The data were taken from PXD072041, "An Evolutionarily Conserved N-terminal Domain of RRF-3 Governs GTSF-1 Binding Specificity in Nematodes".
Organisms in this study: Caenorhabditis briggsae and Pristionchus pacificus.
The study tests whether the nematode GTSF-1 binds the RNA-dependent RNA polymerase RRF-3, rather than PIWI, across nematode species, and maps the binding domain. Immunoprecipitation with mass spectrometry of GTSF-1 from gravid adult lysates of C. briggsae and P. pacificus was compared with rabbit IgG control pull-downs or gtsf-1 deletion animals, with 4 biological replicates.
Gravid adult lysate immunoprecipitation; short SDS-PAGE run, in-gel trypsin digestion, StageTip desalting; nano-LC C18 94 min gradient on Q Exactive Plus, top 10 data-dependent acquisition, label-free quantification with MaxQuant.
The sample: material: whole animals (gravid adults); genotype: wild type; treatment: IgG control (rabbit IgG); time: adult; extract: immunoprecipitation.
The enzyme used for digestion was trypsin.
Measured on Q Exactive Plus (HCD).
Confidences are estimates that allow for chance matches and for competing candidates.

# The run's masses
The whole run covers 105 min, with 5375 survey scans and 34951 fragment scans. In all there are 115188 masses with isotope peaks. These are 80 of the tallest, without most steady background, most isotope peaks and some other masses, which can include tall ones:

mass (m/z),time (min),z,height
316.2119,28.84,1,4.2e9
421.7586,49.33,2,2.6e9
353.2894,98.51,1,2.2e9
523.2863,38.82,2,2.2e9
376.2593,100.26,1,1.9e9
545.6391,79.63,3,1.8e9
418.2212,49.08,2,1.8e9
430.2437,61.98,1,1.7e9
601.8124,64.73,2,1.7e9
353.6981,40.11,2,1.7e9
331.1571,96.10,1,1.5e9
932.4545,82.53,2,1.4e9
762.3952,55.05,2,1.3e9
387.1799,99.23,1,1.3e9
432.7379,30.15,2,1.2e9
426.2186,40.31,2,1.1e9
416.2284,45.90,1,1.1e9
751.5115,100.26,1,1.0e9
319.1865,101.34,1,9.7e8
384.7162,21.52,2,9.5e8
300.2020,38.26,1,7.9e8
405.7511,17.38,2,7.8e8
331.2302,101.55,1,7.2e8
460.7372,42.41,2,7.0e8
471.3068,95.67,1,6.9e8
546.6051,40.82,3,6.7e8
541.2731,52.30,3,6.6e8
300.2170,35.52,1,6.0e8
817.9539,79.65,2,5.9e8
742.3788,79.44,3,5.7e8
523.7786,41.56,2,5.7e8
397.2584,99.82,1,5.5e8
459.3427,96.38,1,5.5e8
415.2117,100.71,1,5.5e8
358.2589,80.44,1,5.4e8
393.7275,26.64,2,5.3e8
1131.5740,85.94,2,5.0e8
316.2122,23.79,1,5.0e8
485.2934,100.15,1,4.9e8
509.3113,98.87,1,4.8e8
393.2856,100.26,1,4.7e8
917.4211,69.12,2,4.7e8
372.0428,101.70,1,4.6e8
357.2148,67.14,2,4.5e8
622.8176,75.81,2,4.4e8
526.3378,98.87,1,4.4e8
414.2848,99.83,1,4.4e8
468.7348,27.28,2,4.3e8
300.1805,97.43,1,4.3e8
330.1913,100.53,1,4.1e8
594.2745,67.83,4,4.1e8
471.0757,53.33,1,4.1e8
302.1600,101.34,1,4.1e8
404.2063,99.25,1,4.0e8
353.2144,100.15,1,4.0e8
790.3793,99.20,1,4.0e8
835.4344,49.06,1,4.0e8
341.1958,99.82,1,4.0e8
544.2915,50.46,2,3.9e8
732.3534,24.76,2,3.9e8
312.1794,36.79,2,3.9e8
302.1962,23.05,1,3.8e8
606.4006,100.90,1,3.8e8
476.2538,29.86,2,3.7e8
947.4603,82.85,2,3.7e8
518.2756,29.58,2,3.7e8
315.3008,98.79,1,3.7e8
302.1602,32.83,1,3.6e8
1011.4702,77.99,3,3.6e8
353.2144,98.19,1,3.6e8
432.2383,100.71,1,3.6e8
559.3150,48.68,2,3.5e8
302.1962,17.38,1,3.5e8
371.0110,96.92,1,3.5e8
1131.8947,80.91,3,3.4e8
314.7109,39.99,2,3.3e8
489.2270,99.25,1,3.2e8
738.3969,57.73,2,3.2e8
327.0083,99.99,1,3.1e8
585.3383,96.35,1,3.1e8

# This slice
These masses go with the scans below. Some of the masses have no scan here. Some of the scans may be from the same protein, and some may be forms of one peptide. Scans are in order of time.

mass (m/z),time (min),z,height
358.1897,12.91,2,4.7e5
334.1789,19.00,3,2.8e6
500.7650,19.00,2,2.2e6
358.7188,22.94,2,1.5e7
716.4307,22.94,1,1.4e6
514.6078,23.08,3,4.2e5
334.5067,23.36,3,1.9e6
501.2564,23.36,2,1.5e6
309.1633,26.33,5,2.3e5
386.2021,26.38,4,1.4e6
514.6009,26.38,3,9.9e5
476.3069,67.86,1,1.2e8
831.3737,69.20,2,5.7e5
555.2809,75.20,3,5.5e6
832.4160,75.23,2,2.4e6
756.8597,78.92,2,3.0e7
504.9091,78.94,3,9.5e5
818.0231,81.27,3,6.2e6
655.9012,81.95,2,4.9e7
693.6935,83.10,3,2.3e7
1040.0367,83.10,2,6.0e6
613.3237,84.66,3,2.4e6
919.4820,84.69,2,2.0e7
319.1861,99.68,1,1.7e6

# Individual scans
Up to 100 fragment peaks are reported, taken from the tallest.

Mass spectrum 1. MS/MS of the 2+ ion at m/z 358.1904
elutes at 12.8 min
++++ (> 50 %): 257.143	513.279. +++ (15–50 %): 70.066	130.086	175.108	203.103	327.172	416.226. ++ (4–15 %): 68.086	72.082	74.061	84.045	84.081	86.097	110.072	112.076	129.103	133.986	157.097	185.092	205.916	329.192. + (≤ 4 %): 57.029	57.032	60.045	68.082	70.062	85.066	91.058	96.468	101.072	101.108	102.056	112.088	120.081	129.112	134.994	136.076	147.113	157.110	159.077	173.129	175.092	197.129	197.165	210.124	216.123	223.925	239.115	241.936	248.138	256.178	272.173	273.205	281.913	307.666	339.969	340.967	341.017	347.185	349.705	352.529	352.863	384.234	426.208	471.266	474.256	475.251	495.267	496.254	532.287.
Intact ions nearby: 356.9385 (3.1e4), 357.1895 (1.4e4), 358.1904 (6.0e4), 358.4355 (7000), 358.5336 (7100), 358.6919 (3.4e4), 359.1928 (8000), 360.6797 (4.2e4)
Marked peaks: 60.045 -> imm S, 70.066 -> imm P, 74.061 -> a1, 112.088 -> imm R-NH3, 157.110 -> y1-H2O, 175.108 -> a2, 185.092 -> b2-H2O, 203.103 -> b2, 248.138 -> y5-H2O 2+, 257.143 -> y5 2+, 272.173 -> y2, 307.666 -> y6 2+, 329.192 -> y3, 416.226 -> y4, 495.267 -> y5-H2O, 496.254 -> y5-NH3, 513.279 -> y5
Interpretation: TTPSGPR (0.98)
Source protein: Basement membrane-specific heparan sulfate proteoglycan core protein (WBGene00099475, A0A8R1YA67, Pristionchus pacificus)

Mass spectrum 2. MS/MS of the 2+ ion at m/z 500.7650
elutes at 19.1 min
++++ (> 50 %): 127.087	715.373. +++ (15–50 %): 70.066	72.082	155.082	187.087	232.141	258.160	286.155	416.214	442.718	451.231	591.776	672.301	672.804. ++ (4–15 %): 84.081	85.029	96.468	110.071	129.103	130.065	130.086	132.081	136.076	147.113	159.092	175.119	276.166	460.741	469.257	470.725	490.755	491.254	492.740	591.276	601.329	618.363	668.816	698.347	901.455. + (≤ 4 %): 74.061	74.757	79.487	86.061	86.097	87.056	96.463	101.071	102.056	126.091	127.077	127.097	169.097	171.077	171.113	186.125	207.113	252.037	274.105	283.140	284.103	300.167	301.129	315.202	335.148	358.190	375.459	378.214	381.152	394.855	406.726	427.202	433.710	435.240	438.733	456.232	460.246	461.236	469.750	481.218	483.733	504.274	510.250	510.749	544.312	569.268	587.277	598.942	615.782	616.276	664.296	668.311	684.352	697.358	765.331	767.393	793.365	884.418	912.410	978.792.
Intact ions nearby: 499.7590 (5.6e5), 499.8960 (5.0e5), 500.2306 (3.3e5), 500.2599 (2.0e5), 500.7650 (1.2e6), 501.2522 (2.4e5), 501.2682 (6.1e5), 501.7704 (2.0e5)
Marked peaks: 70.066 -> imm P, 72.082 -> imm V, 84.081 -> imm K-NH3, 87.056 -> imm N, 127.087 -> int PG-CO, 129.103 -> y1-H2O, 130.086 -> y1-NH3, 147.113 -> y1, 155.082 -> int PG, 159.092 -> imm W, 186.125 -> int GK, 258.160 -> a2, 286.155 -> b2, 300.167 -> int NGK, 301.129 -> int WN, 358.190 -> y7 2+, 416.214 -> y4, 442.718 -> y8-NH3 2+, 451.231 -> y8 2+, 544.312 -> y5, 601.329 -> y6, 697.358 -> y7-H2O, 698.347 -> y7-NH3, 715.373 -> y7, 884.418 -> y8-NH3, 901.455 -> y8
Interpretation: VWNGKPGDK (0.90)
Source protein: Basement membrane-specific heparan sulfate proteoglycan core protein (WBGene00099475, A0A8R1YA67, Pristionchus pacificus)

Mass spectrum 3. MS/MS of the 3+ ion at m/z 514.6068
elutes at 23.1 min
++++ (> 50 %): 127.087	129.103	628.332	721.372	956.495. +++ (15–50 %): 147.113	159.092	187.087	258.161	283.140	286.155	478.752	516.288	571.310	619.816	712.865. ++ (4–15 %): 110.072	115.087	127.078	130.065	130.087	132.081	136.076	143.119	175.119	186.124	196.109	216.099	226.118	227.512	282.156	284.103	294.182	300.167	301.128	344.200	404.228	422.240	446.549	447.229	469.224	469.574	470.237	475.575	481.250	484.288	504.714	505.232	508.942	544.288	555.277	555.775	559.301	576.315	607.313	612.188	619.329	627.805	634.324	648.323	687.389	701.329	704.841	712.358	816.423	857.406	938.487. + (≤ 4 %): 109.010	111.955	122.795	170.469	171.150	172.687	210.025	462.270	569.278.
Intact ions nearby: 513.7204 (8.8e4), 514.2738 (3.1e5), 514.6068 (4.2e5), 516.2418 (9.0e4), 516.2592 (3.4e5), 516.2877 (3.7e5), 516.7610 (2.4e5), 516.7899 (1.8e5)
Marked peaks: 110.072 -> imm H, 129.103 -> y1-H2O, 130.087 -> y1-NH3, 147.113 -> y1, 159.092 -> imm W, 186.124 -> int GK, 258.161 -> a2, 286.155 -> b2, 294.182 -> y2, 300.167 -> int NGK, 301.128 -> int WN, 344.200 -> y5 2+, 404.228 -> y3-H2O, 422.240 -> y3, 470.237 -> y8-NH3 2+, 478.752 -> y8 2+, 481.250 -> y12 3+, 559.301 -> y4, 571.310 -> y10 2+, 619.329 -> y11-H2O 2+, 619.816 -> y11-NH3 2+, 628.332 -> y11 2+, 687.389 -> y5, 712.865 -> y12-NH3 2+, 721.372 -> y12 2+, 938.487 -> y8-H2O, 956.495 -> y8
Interpretation: VWNGKPGDKHQFK isolated at M+1 (0.99)
Source protein: Basement membrane-specific heparan sulfate proteoglycan core protein (WBGene00099475, A0A8R1YA67, Pristionchus pacificus)

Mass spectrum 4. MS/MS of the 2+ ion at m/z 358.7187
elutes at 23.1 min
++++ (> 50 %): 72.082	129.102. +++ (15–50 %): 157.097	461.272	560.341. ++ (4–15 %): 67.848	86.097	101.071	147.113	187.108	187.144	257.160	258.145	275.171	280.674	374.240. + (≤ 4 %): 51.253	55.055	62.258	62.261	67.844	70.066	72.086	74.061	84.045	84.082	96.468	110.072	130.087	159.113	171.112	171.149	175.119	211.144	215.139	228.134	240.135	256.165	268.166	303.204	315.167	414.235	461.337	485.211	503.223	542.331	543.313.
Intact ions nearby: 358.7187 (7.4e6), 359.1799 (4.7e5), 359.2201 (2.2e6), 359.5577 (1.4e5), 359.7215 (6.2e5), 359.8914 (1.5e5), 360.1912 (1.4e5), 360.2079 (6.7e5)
Marked peaks: 72.082 -> imm V, 84.045 -> imm Q-NH3, 84.082 -> imm K-NH3, 101.071 -> imm Q, 129.102 -> a2, 130.087 -> y1-NH3, 147.113 -> y1, 157.097 -> b2, 159.113 -> int VS-CO, 187.108 -> int VS, 228.134 -> int VQ, 256.165 -> b3, 257.160 -> y2-H2O, 258.145 -> y2-NH3, 275.171 -> y2, 280.674 -> y5 2+, 315.167 -> int SVQ, 374.240 -> y3, 414.235 -> int VSVQ, 461.272 -> y4, 542.331 -> y5-H2O, 543.313 -> y5-NH3, 560.341 -> y5
Interpretation: GVVSVQK (0.99)
Source protein: Basement membrane-specific heparan sulfate proteoglycan core protein (WBGene00099475, A0A8R1YA67, Pristionchus pacificus)

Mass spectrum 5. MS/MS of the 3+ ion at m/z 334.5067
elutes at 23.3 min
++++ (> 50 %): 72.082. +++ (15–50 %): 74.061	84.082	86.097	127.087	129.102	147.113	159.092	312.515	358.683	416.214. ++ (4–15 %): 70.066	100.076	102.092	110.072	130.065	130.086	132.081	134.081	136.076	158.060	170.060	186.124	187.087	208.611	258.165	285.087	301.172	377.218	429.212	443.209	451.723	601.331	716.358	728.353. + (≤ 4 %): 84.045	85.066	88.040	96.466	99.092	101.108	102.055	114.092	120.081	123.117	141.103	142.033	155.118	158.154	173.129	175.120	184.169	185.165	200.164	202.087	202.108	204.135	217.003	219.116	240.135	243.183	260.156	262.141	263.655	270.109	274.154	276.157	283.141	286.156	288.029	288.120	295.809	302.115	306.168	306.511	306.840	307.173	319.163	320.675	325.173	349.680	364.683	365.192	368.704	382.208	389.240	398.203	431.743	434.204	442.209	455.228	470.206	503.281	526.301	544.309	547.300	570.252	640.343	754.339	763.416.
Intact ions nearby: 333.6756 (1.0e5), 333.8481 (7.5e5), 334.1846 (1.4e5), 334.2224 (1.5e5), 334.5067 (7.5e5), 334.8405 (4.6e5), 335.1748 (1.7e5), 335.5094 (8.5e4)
Compared with scan 2, this peptide measures about 0.98 Da heavier. Recurring here: that scan's b2, y1, y4, y5 and y6. Moved by the same mass, divided by the ion's charge: that scan's y7 to 716.358, y7 2+ to 358.683, y8 2+ to 451.723.
Marked peaks: 70.066 -> imm P, 72.082 -> imm V, 74.061 -> y1 2+, 84.082 -> imm K-NH3, 88.040 -> imm D, 101.108 -> imm K, 129.102 -> y1-H2O, 130.086 -> y1-NH3, 147.113 -> y1, 159.092 -> imm W, 186.124 -> int GK, 208.611 -> y4 2+, 262.141 -> y2, 263.655 -> y5-H2O 2+, 270.109 -> int PGD, 286.156 -> b2, 301.172 -> y6 2+, 302.115 -> int WN[Deamidated], 319.163 -> y3, 349.680 -> y7-H2O 2+, 358.683 -> y7 2+, 398.203 -> y4-H2O, 416.214 -> y4, 443.209 -> y8-NH3 2+, 451.723 -> y8 2+, 526.301 -> y5-H2O, 544.309 -> y5, 601.331 -> y6, 716.358 -> y7
Interpretation: VWN[Deamidated]GKPGDK (0.99)
Source protein: Basement membrane-specific heparan sulfate proteoglycan core protein (WBGene00099475, A0A8R1YA67, Pristionchus pacificus)

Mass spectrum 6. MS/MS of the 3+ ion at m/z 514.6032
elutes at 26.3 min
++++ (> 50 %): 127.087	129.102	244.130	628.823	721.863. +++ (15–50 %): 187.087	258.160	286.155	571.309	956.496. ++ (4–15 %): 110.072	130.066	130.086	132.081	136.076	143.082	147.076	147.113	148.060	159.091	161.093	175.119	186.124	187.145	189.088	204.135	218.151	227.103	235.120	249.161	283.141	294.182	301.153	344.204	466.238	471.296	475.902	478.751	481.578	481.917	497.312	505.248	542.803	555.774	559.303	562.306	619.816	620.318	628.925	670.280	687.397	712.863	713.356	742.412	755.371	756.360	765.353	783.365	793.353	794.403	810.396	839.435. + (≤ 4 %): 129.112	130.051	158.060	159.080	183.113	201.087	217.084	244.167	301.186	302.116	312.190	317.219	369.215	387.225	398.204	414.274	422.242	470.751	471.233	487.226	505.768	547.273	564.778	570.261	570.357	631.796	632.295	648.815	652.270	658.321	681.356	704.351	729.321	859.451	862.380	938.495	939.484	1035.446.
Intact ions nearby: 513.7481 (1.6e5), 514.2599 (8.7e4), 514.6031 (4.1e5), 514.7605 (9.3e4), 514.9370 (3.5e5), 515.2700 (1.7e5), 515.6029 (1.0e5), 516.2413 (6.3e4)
Compared with scan 5, this peptide measures about 540.29 Da heavier. The peaks in common include scan 5's b2 and y1. Moved by the same mass, divided by the ion's charge: scan 5's y1 2+ to 344.204 (y5 2+ here), y3 to 859.451 (y7 here), y4 to 956.496 (y8 here), y4 2+ to 478.751 (y8 2+ here), y6 2+ to 571.309 (y10 2+ here).
Marked peaks: 110.072 -> imm H, 129.102 -> y1-H2O, 130.086 -> y1-NH3, 147.113 -> y1, 159.091 -> imm W, 186.124 -> int GK, 244.130 -> int DK, 258.160 -> a2, 286.155 -> b2, 294.182 -> y2, 301.153 -> int N[Deamidated]GK, 302.116 -> int WN[Deamidated], 344.204 -> y5 2+, 398.204 -> int N[Deamidated]GKP, 422.242 -> y3, 478.751 -> y8 2+, 481.578 -> y12 3+, 481.917 -> y12 3+ iso1, 542.803 -> y9 2+, 559.303 -> y4, 562.306 -> y10-H2O 2+, 571.309 -> y10 2+, 619.816 -> y11-H2O 2+, 620.318 -> y11-NH3 2+, 628.823 -> y11 2+, 687.397 -> y5, 712.863 -> y12-H2O 2+, 713.356 -> y12-NH3 2+, 721.863 -> y12 2+, 859.451 -> y7, 938.495 -> y8-H2O, 939.484 -> y8-NH3, 956.496 -> y8
Interpretation: VWN[Deamidated]GKPGDKHQFK (0.90)
Source protein: Basement membrane-specific heparan sulfate proteoglycan core protein (WBGene00099475, A0A8R1YA67, Pristionchus pacificus)

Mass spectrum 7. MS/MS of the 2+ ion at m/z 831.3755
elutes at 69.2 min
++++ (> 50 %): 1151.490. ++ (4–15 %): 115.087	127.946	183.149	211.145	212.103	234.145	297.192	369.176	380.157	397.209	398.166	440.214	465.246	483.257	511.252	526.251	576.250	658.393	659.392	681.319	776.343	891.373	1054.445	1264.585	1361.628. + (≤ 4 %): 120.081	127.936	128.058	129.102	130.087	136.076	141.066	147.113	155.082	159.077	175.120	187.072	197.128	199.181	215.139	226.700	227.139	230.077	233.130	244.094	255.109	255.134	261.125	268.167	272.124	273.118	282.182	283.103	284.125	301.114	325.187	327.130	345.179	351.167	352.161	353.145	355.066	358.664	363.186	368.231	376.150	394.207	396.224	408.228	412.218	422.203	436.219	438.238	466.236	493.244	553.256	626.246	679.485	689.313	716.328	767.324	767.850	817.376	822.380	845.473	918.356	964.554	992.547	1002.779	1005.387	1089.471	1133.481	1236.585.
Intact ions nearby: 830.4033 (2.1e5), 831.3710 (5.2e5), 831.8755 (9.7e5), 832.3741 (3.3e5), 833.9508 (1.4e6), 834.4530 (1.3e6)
Marked peaks: 129.102 -> y1-H2O, 130.087 -> y1-NH3, 136.076 -> imm Y, 147.113 -> y1, 155.082 -> int GP, 159.077 -> a2, 183.149 -> int PL-CO, 187.072 -> b2, 211.145 -> int PL, 212.103 -> int GGP, 230.077 -> int DGG, 233.130 -> int PY-CO, 234.145 -> y2, 244.094 -> b3, 261.125 -> int PY, 268.167 -> int GPL, 273.118 -> a4, 283.103 -> b4-H2O, 301.114 -> b4, 325.187 -> int GGPL, 327.130 -> int DGGP, 345.179 -> y3-H2O, 363.186 -> y3, 376.150 -> int PYD, 380.157 -> b5-H2O, 398.166 -> b5, 483.257 -> a6, 493.244 -> b6-H2O, 511.252 -> b6, 526.251 -> y4, 576.250 -> y9 2+, 626.246 -> int PYDSY, 681.319 -> y11 2+, 689.313 -> y5, 776.343 -> y6, 891.373 -> y7, 1054.445 -> y8, 1133.481 -> y9-H2O, 1151.490 -> y9, 1264.585 -> y10, 1361.628 -> y11
Interpretation: ADGGPLPYDSYYESK (0.99)
Source protein: Basement membrane-specific heparan sulfate proteoglycan core protein (WBGene00099475, A0A8R1YA67, Pristionchus pacificus)

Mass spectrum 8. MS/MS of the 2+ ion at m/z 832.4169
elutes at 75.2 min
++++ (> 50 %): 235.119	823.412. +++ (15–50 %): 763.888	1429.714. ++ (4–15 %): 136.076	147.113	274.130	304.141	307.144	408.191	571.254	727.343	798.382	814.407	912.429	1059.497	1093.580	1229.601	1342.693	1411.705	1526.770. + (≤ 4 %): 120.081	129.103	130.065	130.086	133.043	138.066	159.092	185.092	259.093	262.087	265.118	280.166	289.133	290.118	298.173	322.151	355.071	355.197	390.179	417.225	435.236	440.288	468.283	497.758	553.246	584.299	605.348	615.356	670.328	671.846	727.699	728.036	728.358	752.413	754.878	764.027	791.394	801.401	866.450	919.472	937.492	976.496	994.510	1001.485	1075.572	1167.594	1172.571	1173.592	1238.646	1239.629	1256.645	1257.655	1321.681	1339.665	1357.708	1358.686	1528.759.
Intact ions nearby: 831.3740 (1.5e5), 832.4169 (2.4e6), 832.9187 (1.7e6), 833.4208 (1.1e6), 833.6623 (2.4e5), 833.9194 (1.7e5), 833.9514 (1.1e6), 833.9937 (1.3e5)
Marked peaks: 120.081 -> imm F, 129.103 -> y1-H2O, 130.086 -> y1-NH3, 133.043 -> imm C(cam), 136.076 -> imm Y, 147.113 -> y1, 185.092 -> int PS, 235.119 -> b2, 262.087 -> int TC[Carbamidomethyl], 265.118 -> int YT, 289.133 -> y2-H2O, 290.118 -> y2-NH3, 304.141 -> b3-H2O, 307.144 -> y2, 322.151 -> b3, 355.197 -> int PSIG, 390.179 -> y3-H2O, 408.191 -> y3, 417.225 -> b4-H2O, 435.236 -> b4, 468.283 -> int PSIGL, 497.758 -> b10 2+, 553.246 -> y4-H2O, 571.254 -> y4, 605.348 -> b6, 670.328 -> y5, 671.846 -> y12 2+, 727.343 -> y6, 752.413 -> b7, 754.878 -> y14-H2O 2+, 763.888 -> y14 2+, 798.382 -> y7, 823.412 -> precursor-H2O 2+, 866.450 -> b8, 912.429 -> y8, 919.472 -> b9-H2O, 937.492 -> b9, 976.496 -> b10-H2O, 994.510 -> b10, 1059.497 -> y9, 1075.572 -> b11-H2O, 1093.580 -> b11, 1172.571 -> y10, 1229.601 -> y11, 1239.629 -> b12-NH3, 1256.645 -> b12, 1257.655 -> b12 iso1, 1342.693 -> y12, 1411.705 -> y13-H2O, 1429.714 -> y13, 1526.770 -> y14
Interpretation: HPSIGLFNAGVYTC[Carbamidomethyl]K (0.99)
Source protein: Basement membrane-specific heparan sulfate proteoglycan core protein (WBGene00099475, A0A8R1YA67, Pristionchus pacificus)

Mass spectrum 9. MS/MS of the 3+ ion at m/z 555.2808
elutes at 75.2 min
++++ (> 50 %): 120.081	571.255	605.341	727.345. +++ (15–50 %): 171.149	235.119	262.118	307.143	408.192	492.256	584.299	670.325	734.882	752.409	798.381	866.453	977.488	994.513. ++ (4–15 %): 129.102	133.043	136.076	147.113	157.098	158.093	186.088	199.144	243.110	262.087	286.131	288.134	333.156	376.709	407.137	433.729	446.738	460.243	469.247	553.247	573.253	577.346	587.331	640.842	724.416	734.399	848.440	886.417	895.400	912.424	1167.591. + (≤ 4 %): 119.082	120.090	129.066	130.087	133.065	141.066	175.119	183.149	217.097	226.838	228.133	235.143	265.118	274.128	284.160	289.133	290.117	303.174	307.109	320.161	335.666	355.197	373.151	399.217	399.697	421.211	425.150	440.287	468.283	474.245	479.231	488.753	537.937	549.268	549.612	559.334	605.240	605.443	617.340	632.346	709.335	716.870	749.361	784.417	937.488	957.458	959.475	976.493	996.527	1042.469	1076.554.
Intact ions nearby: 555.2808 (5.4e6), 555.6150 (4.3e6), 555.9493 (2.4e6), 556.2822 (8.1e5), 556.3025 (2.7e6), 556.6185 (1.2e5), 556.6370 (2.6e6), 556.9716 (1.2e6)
The same neutral mass as scan 8, in a different charge state and at about the same time. The peaks in common include scan 8's y1, y2, y3, y4, y5, y6, y7 and y8.
Marked peaks: 120.081 -> imm F, 129.066 -> int AG, 129.102 -> y1-H2O, 130.087 -> y1-NH3, 133.043 -> imm C(cam), 136.076 -> imm Y, 147.113 -> y1, 157.098 -> int GV, 158.093 -> int NA-CO, 186.088 -> int NA, 228.133 -> int AGV, 235.119 -> b2, 243.110 -> int NAG, 262.087 -> int TC[Carbamidomethyl], 262.118 -> int FN, 265.118 -> int YT, 286.131 -> y4 2+, 289.133 -> y2-H2O, 290.117 -> y2-NH3, 303.174 -> b6 2+, 307.143 -> y2, 320.161 -> int GVY, 333.156 -> int FNA, 335.666 -> y5 2+, 355.197 -> int PSIG, 376.709 -> b7 2+, 399.697 -> y7 2+, 407.137 -> int YTC[Carbamidomethyl]-H2O, 408.192 -> y3, 421.211 -> int GVYT, 425.150 -> int YTC[Carbamidomethyl], 433.729 -> b8 2+, 460.243 -> b9-H2O 2+, 468.283 -> int PSIGL, 469.247 -> b9 2+, 474.245 -> b5-H2O, 488.753 -> b10-H2O 2+, 492.256 -> b5, 553.247 -> y4-H2O, 571.255 -> y4, 577.346 -> a6, 587.331 -> b6-H2O, 605.341 -> b6, 670.325 -> y5, 709.335 -> y6-H2O, 724.416 -> a7, 727.345 -> y6, 734.399 -> b7-H2O, 752.409 -> b7, 798.381 -> y7, 848.440 -> b8-H2O, 866.453 -> b8, 895.400 -> y8-NH3, 912.424 -> y8, 937.488 -> b9, 976.493 -> b10-H2O, 977.488 -> b10-NH3, 994.513 -> b10, 1042.469 -> y9-NH3, 1076.554 -> b11-NH3
Interpretation: HPSIGLFNAGVYTC[Carbamidomethyl]K (0.99)
Source protein: Basement membrane-specific heparan sulfate proteoglycan core protein (WBGene00099475, A0A8R1YA67, Pristionchus pacificus)

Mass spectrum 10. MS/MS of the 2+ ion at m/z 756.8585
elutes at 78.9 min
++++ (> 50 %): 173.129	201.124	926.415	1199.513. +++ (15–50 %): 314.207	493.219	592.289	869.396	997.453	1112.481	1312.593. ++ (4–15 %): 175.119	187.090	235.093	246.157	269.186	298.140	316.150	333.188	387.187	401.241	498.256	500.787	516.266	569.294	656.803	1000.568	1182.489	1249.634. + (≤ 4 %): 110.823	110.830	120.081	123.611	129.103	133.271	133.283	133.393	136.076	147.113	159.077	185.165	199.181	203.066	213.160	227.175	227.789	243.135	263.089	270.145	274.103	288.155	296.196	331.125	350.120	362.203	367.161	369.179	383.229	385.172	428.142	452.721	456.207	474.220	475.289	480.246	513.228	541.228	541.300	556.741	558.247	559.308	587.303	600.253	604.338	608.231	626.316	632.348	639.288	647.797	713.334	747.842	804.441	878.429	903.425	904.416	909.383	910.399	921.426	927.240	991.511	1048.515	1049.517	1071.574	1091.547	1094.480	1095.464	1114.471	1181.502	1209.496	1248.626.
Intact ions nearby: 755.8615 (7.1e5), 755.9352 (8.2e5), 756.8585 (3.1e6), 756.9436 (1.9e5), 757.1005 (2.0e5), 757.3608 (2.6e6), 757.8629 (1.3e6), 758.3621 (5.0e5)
Marked peaks: 136.076 -> imm Y, 159.077 -> int SA, 173.129 -> a2, 175.119 -> y1, 199.181 -> int LL-CO, 201.124 -> b2, 203.066 -> int SD, 227.175 -> int LL, 246.157 -> y2, 274.103 -> int SDA, 296.196 -> b3-H2O, 298.140 -> int LSD-H2O, 314.207 -> b3, 316.150 -> int LSD, 331.125 -> int SDAG, 333.188 -> y3, 383.229 -> b4-H2O, 387.187 -> int LSDA, 401.241 -> b4, 493.219 -> y4, 498.256 -> b5-H2O, 516.266 -> b5, 556.741 -> y10 2+, 559.308 -> a6, 569.294 -> b6-H2O, 587.303 -> b6, 592.289 -> y5, 600.253 -> y11 2+, 626.316 -> b7-H2O, 647.797 -> y12-H2O 2+, 656.803 -> y12 2+, 713.334 -> y13 2+, 869.396 -> y7, 903.425 -> b9-H2O, 904.416 -> b9-NH3, 909.383 -> y8-NH3, 921.426 -> b9, 926.415 -> y8, 997.453 -> y9, 1094.480 -> y10-H2O, 1095.464 -> y10-NH3, 1112.481 -> y10, 1181.502 -> y11-H2O, 1182.489 -> y11-NH3, 1199.513 -> y11, 1312.593 -> y12
Interpretation: SLLSDAGNYVC[Carbamidomethyl]SAR (0.99)
Source protein: Basement membrane-specific heparan sulfate proteoglycan core protein (WBGene00099475, A0A8R1YA67, Pristionchus pacificus)

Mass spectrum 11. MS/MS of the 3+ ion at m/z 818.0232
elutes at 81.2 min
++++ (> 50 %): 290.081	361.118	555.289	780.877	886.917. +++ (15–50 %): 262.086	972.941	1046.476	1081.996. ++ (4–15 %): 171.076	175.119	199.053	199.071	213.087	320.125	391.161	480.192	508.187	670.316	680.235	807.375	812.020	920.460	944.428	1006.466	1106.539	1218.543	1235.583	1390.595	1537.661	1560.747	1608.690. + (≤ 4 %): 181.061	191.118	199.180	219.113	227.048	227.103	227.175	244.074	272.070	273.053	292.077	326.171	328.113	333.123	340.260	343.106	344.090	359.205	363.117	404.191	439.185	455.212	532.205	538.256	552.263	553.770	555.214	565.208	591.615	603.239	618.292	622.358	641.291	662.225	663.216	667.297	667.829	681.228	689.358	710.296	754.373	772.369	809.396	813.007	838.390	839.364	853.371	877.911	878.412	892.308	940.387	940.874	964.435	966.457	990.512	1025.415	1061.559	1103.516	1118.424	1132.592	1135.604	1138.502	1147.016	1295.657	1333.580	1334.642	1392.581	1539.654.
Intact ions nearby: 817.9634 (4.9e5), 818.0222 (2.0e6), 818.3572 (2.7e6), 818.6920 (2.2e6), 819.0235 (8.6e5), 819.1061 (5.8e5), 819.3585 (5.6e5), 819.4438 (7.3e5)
Marked peaks: 175.119 -> y1, 191.118 -> int AF-CO, 213.087 -> int DP, 219.113 -> int AF, 227.103 -> int PE, 262.086 -> a2, 272.070 -> b2-H2O, 290.081 -> b2, 320.125 -> int FGD, 326.171 -> int PEV, 328.113 -> int DPD, 333.123 -> a3, 343.106 -> b3-H2O, 361.118 -> b3, 391.161 -> int AFGD, 404.191 -> y7 2+, 439.185 -> int PDPE, 455.212 -> int PEVE, 480.192 -> a4, 508.187 -> b4, 553.770 -> y9 2+, 555.289 -> y5, 565.208 -> b5, 618.292 -> y10 2+, 641.291 -> int PEVEW, 662.225 -> b6-H2O, 667.297 -> int PDPEVE, 667.829 -> y11 2+, 670.316 -> y6, 680.235 -> b6, 754.373 -> int PEVEWL, 772.369 -> y13-NH3 2+, 780.877 -> y13 2+, 807.375 -> y7, 812.020 -> precursor-H2O 3+, 838.390 -> y14 2+, 877.911 -> y15-H2O 2+, 878.412 -> y15-H2O 2+ iso1, 886.917 -> y15 2+, 892.308 -> b8, 920.460 -> y8, 940.387 -> b16-H2O 2+, 944.428 -> y16 2+, 964.435 -> y17-NH3 2+, 972.941 -> y17 2+, 1046.476 -> y18 2+, 1081.996 -> y19 2+, 1106.539 -> y9, 1235.583 -> y10, 1334.642 -> y11, 1560.747 -> y13
Interpretation: C[Carbamidomethyl]EAFGDPDPEVEWLHDPGPER (0.99)
Source protein: Basement membrane-specific heparan sulfate proteoglycan core protein (WBGene00099475, A0A8R1YA67, Pristionchus pacificus)

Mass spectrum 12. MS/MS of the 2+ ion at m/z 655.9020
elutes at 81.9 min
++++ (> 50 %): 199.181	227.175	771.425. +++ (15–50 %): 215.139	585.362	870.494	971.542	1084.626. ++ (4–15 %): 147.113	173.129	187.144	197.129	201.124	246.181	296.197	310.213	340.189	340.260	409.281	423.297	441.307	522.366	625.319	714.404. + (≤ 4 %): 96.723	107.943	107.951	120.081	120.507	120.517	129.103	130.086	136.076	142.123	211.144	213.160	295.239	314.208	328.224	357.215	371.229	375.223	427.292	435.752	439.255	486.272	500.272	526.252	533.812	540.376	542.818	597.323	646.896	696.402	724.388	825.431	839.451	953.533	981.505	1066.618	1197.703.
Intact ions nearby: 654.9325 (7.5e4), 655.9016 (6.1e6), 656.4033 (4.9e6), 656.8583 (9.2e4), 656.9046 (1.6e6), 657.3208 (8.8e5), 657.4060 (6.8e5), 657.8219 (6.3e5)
Marked peaks: 129.103 -> y1-H2O, 130.086 -> y1-NH3, 147.113 -> y1, 173.129 -> int TV-CO, 187.144 -> int IT-CO, 197.129 -> int IT-H2O, 199.181 -> a2, 201.124 -> int TV, 211.144 -> int PL, 215.139 -> int IT, 227.175 -> b2, 246.181 -> y2, 296.197 -> int ITV-H2O, 310.213 -> int IIT-H2O, 314.208 -> int ITV, 328.224 -> int IIT, 340.189 -> int EPL, 340.260 -> b3, 357.215 -> y3-H2O, 371.229 -> int ITVG, 375.223 -> y3, 423.297 -> b4-H2O, 427.292 -> int IITV, 435.752 -> y8 2+, 439.255 -> int PLEV, 441.307 -> b4, 486.272 -> y9 2+, 522.366 -> b5-H2O, 533.812 -> y10-H2O 2+, 540.376 -> b5, 542.818 -> y10 2+, 585.362 -> y5, 646.896 -> precursor-H2O 2+, 714.404 -> y6, 771.425 -> y7, 870.494 -> y8, 953.533 -> y9-H2O, 971.542 -> y9, 1066.618 -> y10-H2O, 1084.626 -> y10, 1197.703 -> y11
Interpretation: IIITVGEPLEVK (0.99)
Source protein: Basement membrane-specific heparan sulfate proteoglycan core protein (WBGene00099475, A0A8R1YA67, Pristionchus pacificus)

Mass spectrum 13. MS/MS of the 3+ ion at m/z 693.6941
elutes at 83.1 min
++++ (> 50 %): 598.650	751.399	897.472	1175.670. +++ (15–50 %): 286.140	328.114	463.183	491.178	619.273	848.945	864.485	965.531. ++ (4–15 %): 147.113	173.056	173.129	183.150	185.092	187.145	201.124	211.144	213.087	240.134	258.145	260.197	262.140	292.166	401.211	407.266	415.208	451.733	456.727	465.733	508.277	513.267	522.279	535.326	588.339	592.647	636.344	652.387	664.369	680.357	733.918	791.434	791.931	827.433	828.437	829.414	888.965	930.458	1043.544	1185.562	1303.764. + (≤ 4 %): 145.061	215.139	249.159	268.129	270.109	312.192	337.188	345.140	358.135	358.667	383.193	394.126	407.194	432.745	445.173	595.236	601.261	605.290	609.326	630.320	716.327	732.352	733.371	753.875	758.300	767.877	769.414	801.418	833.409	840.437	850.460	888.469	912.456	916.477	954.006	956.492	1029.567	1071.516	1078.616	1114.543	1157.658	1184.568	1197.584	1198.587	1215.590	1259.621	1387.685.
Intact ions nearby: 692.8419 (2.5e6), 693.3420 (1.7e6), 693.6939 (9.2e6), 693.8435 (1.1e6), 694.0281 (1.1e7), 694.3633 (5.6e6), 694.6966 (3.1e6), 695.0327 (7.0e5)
Marked peaks: 145.061 -> a2, 147.113 -> y1, 173.056 -> b2, 173.129 -> int IS-CO, 183.150 -> int LP-CO, 185.092 -> int PD-CO, 187.145 -> int IT-CO, 201.124 -> int IS, 211.144 -> int LP, 213.087 -> int PD, 215.139 -> int IT, 258.145 -> a3, 260.197 -> y2, 268.129 -> b3-H2O, 286.140 -> b3, 292.166 -> int YK, 312.192 -> int PIT, 328.114 -> int PDD, 345.140 -> int SEQ, 383.193 -> b4, 394.126 -> int DDY, 407.194 -> int DYK, 407.266 -> y3, 432.745 -> y7 2+, 491.178 -> int PDDY, 535.326 -> y4, 588.339 -> y10 2+, 595.236 -> b6-H2O, 598.650 -> y15 3+, 619.273 -> int PDDYK, 636.344 -> y16 3+, 652.387 -> y11 2+, 664.369 -> y5, 716.327 -> int PDDYKP, 733.918 -> y12 2+, 751.399 -> y6, 758.300 -> b7-H2O, 791.434 -> y13 2+, 791.931 -> y13 2+ iso1, 840.437 -> y14-NH3 2+, 848.945 -> y14 2+, 864.485 -> y7, 888.469 -> y15-H2O 2+, 888.965 -> y15-NH3 2+, 897.472 -> y15 2+, 954.006 -> y16 2+, 965.531 -> y8, 1078.616 -> y9, 1114.543 -> b10, 1157.658 -> y10-H2O, 1175.670 -> y10, 1197.584 -> b11-H2O, 1198.587 -> b11-H2O iso1, 1215.590 -> b11, 1303.764 -> y11
Interpretation: GDLPDDYKPITISEQFIK (0.99)
Source protein: Basement membrane-specific heparan sulfate proteoglycan core protein (WBGene00099475, A0A8R1YA67, Pristionchus pacificus)

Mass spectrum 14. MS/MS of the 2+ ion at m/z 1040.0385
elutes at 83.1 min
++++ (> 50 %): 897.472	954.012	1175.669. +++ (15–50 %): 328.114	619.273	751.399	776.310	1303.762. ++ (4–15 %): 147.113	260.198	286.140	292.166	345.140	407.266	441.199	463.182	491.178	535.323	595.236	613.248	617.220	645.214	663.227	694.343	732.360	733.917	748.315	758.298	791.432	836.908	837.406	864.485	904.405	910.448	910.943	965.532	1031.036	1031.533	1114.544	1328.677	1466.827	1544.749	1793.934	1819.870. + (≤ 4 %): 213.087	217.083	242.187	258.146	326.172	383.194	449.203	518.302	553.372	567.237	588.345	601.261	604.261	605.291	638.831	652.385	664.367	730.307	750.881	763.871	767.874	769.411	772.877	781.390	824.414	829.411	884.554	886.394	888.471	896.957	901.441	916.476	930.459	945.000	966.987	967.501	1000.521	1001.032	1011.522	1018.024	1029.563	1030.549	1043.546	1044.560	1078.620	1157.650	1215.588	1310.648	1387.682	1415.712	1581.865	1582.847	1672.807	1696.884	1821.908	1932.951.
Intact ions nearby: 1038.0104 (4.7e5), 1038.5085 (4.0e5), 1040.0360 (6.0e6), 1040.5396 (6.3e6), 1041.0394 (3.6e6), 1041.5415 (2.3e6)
The same neutral mass as scan 13, in a different charge state and at about the same time. The peaks in common include that scan's y9, y10, y11, y11 2+, y12 2+, y13 2+, y15 2+ and y16 2+.
Marked peaks: 147.113 -> y1, 213.087 -> int PD, 217.083 -> int SE, 242.187 -> y2-H2O, 258.146 -> a3, 260.198 -> y2, 286.140 -> b3, 292.166 -> int YK, 326.172 -> int DLP, 328.114 -> int PDD, 345.140 -> int SEQ, 383.194 -> b4, 407.266 -> y3, 441.199 -> int DLPD, 491.178 -> int PDDY, 518.302 -> y4-NH3, 535.323 -> y4, 595.236 -> b6-H2O, 613.248 -> b6, 619.273 -> int PDDYK, 652.385 -> y11 2+, 664.367 -> y5, 733.917 -> y12 2+, 748.315 -> a7, 751.399 -> y6, 758.298 -> b7-H2O, 763.871 -> b14-H2O 2+, 772.877 -> b14 2+, 776.310 -> b7, 791.432 -> y13 2+, 836.908 -> b15 2+, 837.406 -> b15 2+ iso1, 864.485 -> y7, 886.394 -> b8-H2O, 888.471 -> y15-H2O 2+, 897.472 -> y15 2+, 901.441 -> b16-H2O 2+, 904.405 -> b8, 910.448 -> b16 2+, 910.943 -> b16 2+ iso1, 945.000 -> y16-H2O 2+, 954.012 -> y16 2+, 965.532 -> y8, 966.987 -> b17 2+, 1011.522 -> y17 2+, 1031.036 -> precursor-H2O 2+, 1031.533 -> precursor-NH3 2+, 1078.620 -> y9, 1114.544 -> b10, 1157.650 -> y10-H2O, 1175.669 -> y10, 1215.588 -> b11, 1303.762 -> y11, 1328.677 -> b12, 1415.712 -> b13, 1466.827 -> y12, 1544.749 -> b14, 1581.865 -> y13, 1672.807 -> b15, 1696.884 -> y14, 1793.934 -> y15, 1819.870 -> b16, 1932.951 -> b17
Interpretation: GDLPDDYKPITISEQFIK (0.99)
Source protein: Basement membrane-specific heparan sulfate proteoglycan core protein (WBGene00099475, A0A8R1YA67, Pristionchus pacificus)

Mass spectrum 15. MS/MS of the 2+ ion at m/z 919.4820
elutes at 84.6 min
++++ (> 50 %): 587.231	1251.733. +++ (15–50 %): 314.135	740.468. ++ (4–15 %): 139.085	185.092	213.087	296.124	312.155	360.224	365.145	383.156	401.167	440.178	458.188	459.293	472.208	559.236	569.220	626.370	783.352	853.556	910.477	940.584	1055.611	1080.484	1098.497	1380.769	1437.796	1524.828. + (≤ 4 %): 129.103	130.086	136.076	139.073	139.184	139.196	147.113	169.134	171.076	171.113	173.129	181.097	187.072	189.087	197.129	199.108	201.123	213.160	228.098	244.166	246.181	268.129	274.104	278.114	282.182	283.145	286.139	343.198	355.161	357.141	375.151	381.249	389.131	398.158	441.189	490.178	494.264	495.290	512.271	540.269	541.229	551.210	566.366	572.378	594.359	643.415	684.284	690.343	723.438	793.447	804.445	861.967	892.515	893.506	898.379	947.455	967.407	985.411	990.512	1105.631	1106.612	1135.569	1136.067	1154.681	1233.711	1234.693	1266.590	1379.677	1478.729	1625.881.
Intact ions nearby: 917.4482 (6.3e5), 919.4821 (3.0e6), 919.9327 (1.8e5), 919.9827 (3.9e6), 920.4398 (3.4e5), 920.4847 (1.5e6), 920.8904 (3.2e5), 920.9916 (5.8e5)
Marked peaks: 129.103 -> y1-H2O, 130.086 -> y1-NH3, 147.113 -> y1, 169.134 -> int PV-CO, 171.076 -> int TS-H2O, 171.113 -> int PT-CO, 173.129 -> int SL-CO, 181.097 -> int PT-H2O, 185.092 -> a2, 187.072 -> int GE, 189.087 -> int TS, 197.129 -> int PV, 199.108 -> int PT, 201.123 -> int SL, 213.087 -> b2, 213.160 -> int LV, 246.181 -> y2, 274.104 -> int SGE, 282.182 -> int LPA, 286.139 -> a3, 296.124 -> b3-H2O, 312.155 -> int PVD, 314.135 -> b3, 343.198 -> y3-NH3, 360.224 -> y3, 375.151 -> int TSGE, 381.249 -> int PALV, 383.156 -> b4-H2O, 401.167 -> b4, 440.178 -> b5-H2O, 458.188 -> b5, 459.293 -> y4, 472.208 -> int PTSGE, 495.290 -> int PALVN, 512.271 -> int PVDSL, 559.236 -> a6, 569.220 -> b6-H2O, 572.378 -> y5, 587.231 -> b6, 594.359 -> int PALVNV, 626.370 -> y12 2+, 643.415 -> y6, 684.284 -> b7, 723.438 -> y7-NH3, 740.468 -> y7, 783.352 -> b8, 853.556 -> y8, 861.967 -> y17 2+, 898.379 -> b9, 910.477 -> precursor-H2O 2+, 940.584 -> y9, 967.407 -> b10-H2O, 985.411 -> b10, 1055.611 -> y10, 1080.484 -> b11-H2O, 1098.497 -> b11, 1154.681 -> y11, 1233.711 -> y12-H2O, 1251.733 -> y12, 1266.590 -> b13, 1379.677 -> b14, 1380.769 -> y13, 1437.796 -> y14, 1478.729 -> b15, 1524.828 -> y15, 1625.881 -> y16
Interpretation: DPTSGEPVDSLPALVNVK (0.99)
Source protein: Basement membrane-specific heparan sulfate proteoglycan core protein (WBGene00099475, A0A8R1YA67, Pristionchus pacificus)

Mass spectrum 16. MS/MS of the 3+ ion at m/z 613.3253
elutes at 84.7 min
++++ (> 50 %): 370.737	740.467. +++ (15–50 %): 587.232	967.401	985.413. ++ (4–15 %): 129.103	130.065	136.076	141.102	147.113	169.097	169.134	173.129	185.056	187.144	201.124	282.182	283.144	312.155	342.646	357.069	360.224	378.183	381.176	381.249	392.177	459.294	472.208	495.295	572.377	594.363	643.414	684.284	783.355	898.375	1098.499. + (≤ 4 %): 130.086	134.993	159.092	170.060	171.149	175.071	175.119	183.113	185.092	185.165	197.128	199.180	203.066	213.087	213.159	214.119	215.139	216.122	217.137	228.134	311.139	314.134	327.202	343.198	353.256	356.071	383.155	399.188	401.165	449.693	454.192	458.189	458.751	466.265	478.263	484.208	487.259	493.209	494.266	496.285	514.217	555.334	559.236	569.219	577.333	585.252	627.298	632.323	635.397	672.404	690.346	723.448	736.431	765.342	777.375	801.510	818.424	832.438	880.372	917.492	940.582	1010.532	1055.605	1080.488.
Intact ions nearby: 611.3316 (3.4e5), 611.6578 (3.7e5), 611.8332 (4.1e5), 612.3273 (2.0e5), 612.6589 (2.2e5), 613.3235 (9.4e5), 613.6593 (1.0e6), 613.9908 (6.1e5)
The same neutral mass as scan 15, at another charge and at about the same time. The peaks in common include that scan's y1, y3, y4, y5, y6, y7, y9 and y10.
Marked peaks: 129.103 -> y1-H2O, 130.086 -> y1-NH3, 141.102 -> int PA-CO, 147.113 -> y1, 169.097 -> int PA, 169.134 -> int PV-CO, 173.129 -> int SL-CO, 175.071 -> int DS-CO, 183.113 -> int SL-H2O, 185.056 -> int DS-H2O, 185.092 -> a2, 185.165 -> int LV-CO, 197.128 -> int PV, 201.124 -> int SL, 203.066 -> int DS, 213.087 -> b2, 213.159 -> int LV, 214.119 -> int VN, 282.182 -> int LPA, 312.155 -> int PVD, 314.134 -> b3, 327.202 -> int LVN, 343.198 -> y3-NH3, 360.224 -> y3, 370.737 -> y7 2+, 381.249 -> int PALV, 383.155 -> b4-H2O, 399.188 -> int PVDS, 401.165 -> b4, 458.189 -> b5, 459.294 -> y4, 495.295 -> int PALVN, 559.236 -> a6, 569.219 -> b6-H2O, 572.377 -> y5, 587.232 -> b6, 594.363 -> int PALVNV, 643.414 -> y6, 684.284 -> b7, 723.448 -> y7-NH3, 740.467 -> y7, 765.342 -> b8-H2O, 783.355 -> b8, 880.372 -> b9-H2O, 898.375 -> b9, 940.582 -> y9, 967.401 -> b10-H2O, 985.413 -> b10, 1055.605 -> y10, 1080.488 -> b11-H2O, 1098.499 -> b11
Interpretation: DPTSGEPVDSLPALVNVK (0.90); or PDTSGEPVDSLPALVNVK (0.05)
These differ by one swap of neighbours.
Source protein: Basement membrane-specific heparan sulfate proteoglycan core protein (WBGene00099475, A0A8R1YA67, Pristionchus pacificus)

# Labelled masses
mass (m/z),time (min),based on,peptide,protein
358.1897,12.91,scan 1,TTPSGPR,Basement membrane-specific heparan sulfate proteoglycan core protein (A0A8R1YA67)
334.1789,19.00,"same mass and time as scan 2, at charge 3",VWNGKPGDK,Basement membrane-specific heparan sulfate proteoglycan core protein (A0A8R1YA67)
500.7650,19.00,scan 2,VWNGKPGDK,Basement membrane-specific heparan sulfate proteoglycan core protein (A0A8R1YA67)
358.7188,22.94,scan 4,GVVSVQK,Basement membrane-specific heparan sulfate proteoglycan core protein (A0A8R1YA67)
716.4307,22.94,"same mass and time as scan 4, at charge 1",GVVSVQK,Basement membrane-specific heparan sulfate proteoglycan core protein (A0A8R1YA67)
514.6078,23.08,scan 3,VWNGKPGDKHQFK isolated at M+1,Basement membrane-specific heparan sulfate proteoglycan core protein (A0A8R1YA67)
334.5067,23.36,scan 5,VWN[Deamidated]GKPGDK,Basement membrane-specific heparan sulfate proteoglycan core protein (A0A8R1YA67)
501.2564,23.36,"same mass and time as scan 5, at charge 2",VWN[Deamidated]GKPGDK,Basement membrane-specific heparan sulfate proteoglycan core protein (A0A8R1YA67)
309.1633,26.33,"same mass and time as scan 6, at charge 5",VWN[Deamidated]GKPGDKHQFK,Basement membrane-specific heparan sulfate proteoglycan core protein (A0A8R1YA67)
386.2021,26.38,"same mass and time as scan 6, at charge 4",VWN[Deamidated]GKPGDKHQFK,Basement membrane-specific heparan sulfate proteoglycan core protein (A0A8R1YA67)
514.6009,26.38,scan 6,VWN[Deamidated]GKPGDKHQFK,Basement membrane-specific heparan sulfate proteoglycan core protein (A0A8R1YA67)
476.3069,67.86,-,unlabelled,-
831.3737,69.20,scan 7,ADGGPLPYDSYYESK,Basement membrane-specific heparan sulfate proteoglycan core protein (A0A8R1YA67)
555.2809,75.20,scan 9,HPSIGLFNAGVYTC[Carbamidomethyl]K,Basement membrane-specific heparan sulfate proteoglycan core protein (A0A8R1YA67)
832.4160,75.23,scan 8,HPSIGLFNAGVYTC[Carbamidomethyl]K,Basement membrane-specific heparan sulfate proteoglycan core protein (A0A8R1YA67)
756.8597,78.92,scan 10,SLLSDAGNYVC[Carbamidomethyl]SAR,Basement membrane-specific heparan sulfate proteoglycan core protein (A0A8R1YA67)
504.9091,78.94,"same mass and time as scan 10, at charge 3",SLLSDAGNYVC[Carbamidomethyl]SAR,Basement membrane-specific heparan sulfate proteoglycan core protein (A0A8R1YA67)
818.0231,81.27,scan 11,C[Carbamidomethyl]EAFGDPDPEVEWLHDPGPER,Basement membrane-specific heparan sulfate proteoglycan core protein (A0A8R1YA67)
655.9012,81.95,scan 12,IIITVGEPLEVK,Basement membrane-specific heparan sulfate proteoglycan core protein (A0A8R1YA67)
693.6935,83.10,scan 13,GDLPDDYKPITISEQFIK,Basement membrane-specific heparan sulfate proteoglycan core protein (A0A8R1YA67)
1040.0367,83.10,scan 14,GDLPDDYKPITISEQFIK,Basement membrane-specific heparan sulfate proteoglycan core protein (A0A8R1YA67)
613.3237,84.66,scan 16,DPTSGEPVDSLPALVNVK,Basement membrane-specific heparan sulfate proteoglycan core protein (A0A8R1YA67)
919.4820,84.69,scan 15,DPTSGEPVDSLPALVNVK,Basement membrane-specific heparan sulfate proteoglycan core protein (A0A8R1YA67)
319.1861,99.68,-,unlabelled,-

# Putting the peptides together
- Scans 1, 2, 3, 4, 5, 6, 7, 8, 9, 10, 11, 12, 13, 14, 15 and 16: 11 peptides of Basement membrane-specific heparan sulfate proteoglycan core protein (WBGene00099475, A0A8R1YA67, Pristionchus pacificus). These scans cover residues 2489-2527, 2571-2585, 2621-2633 and 2706-2778 of its 4748 residues.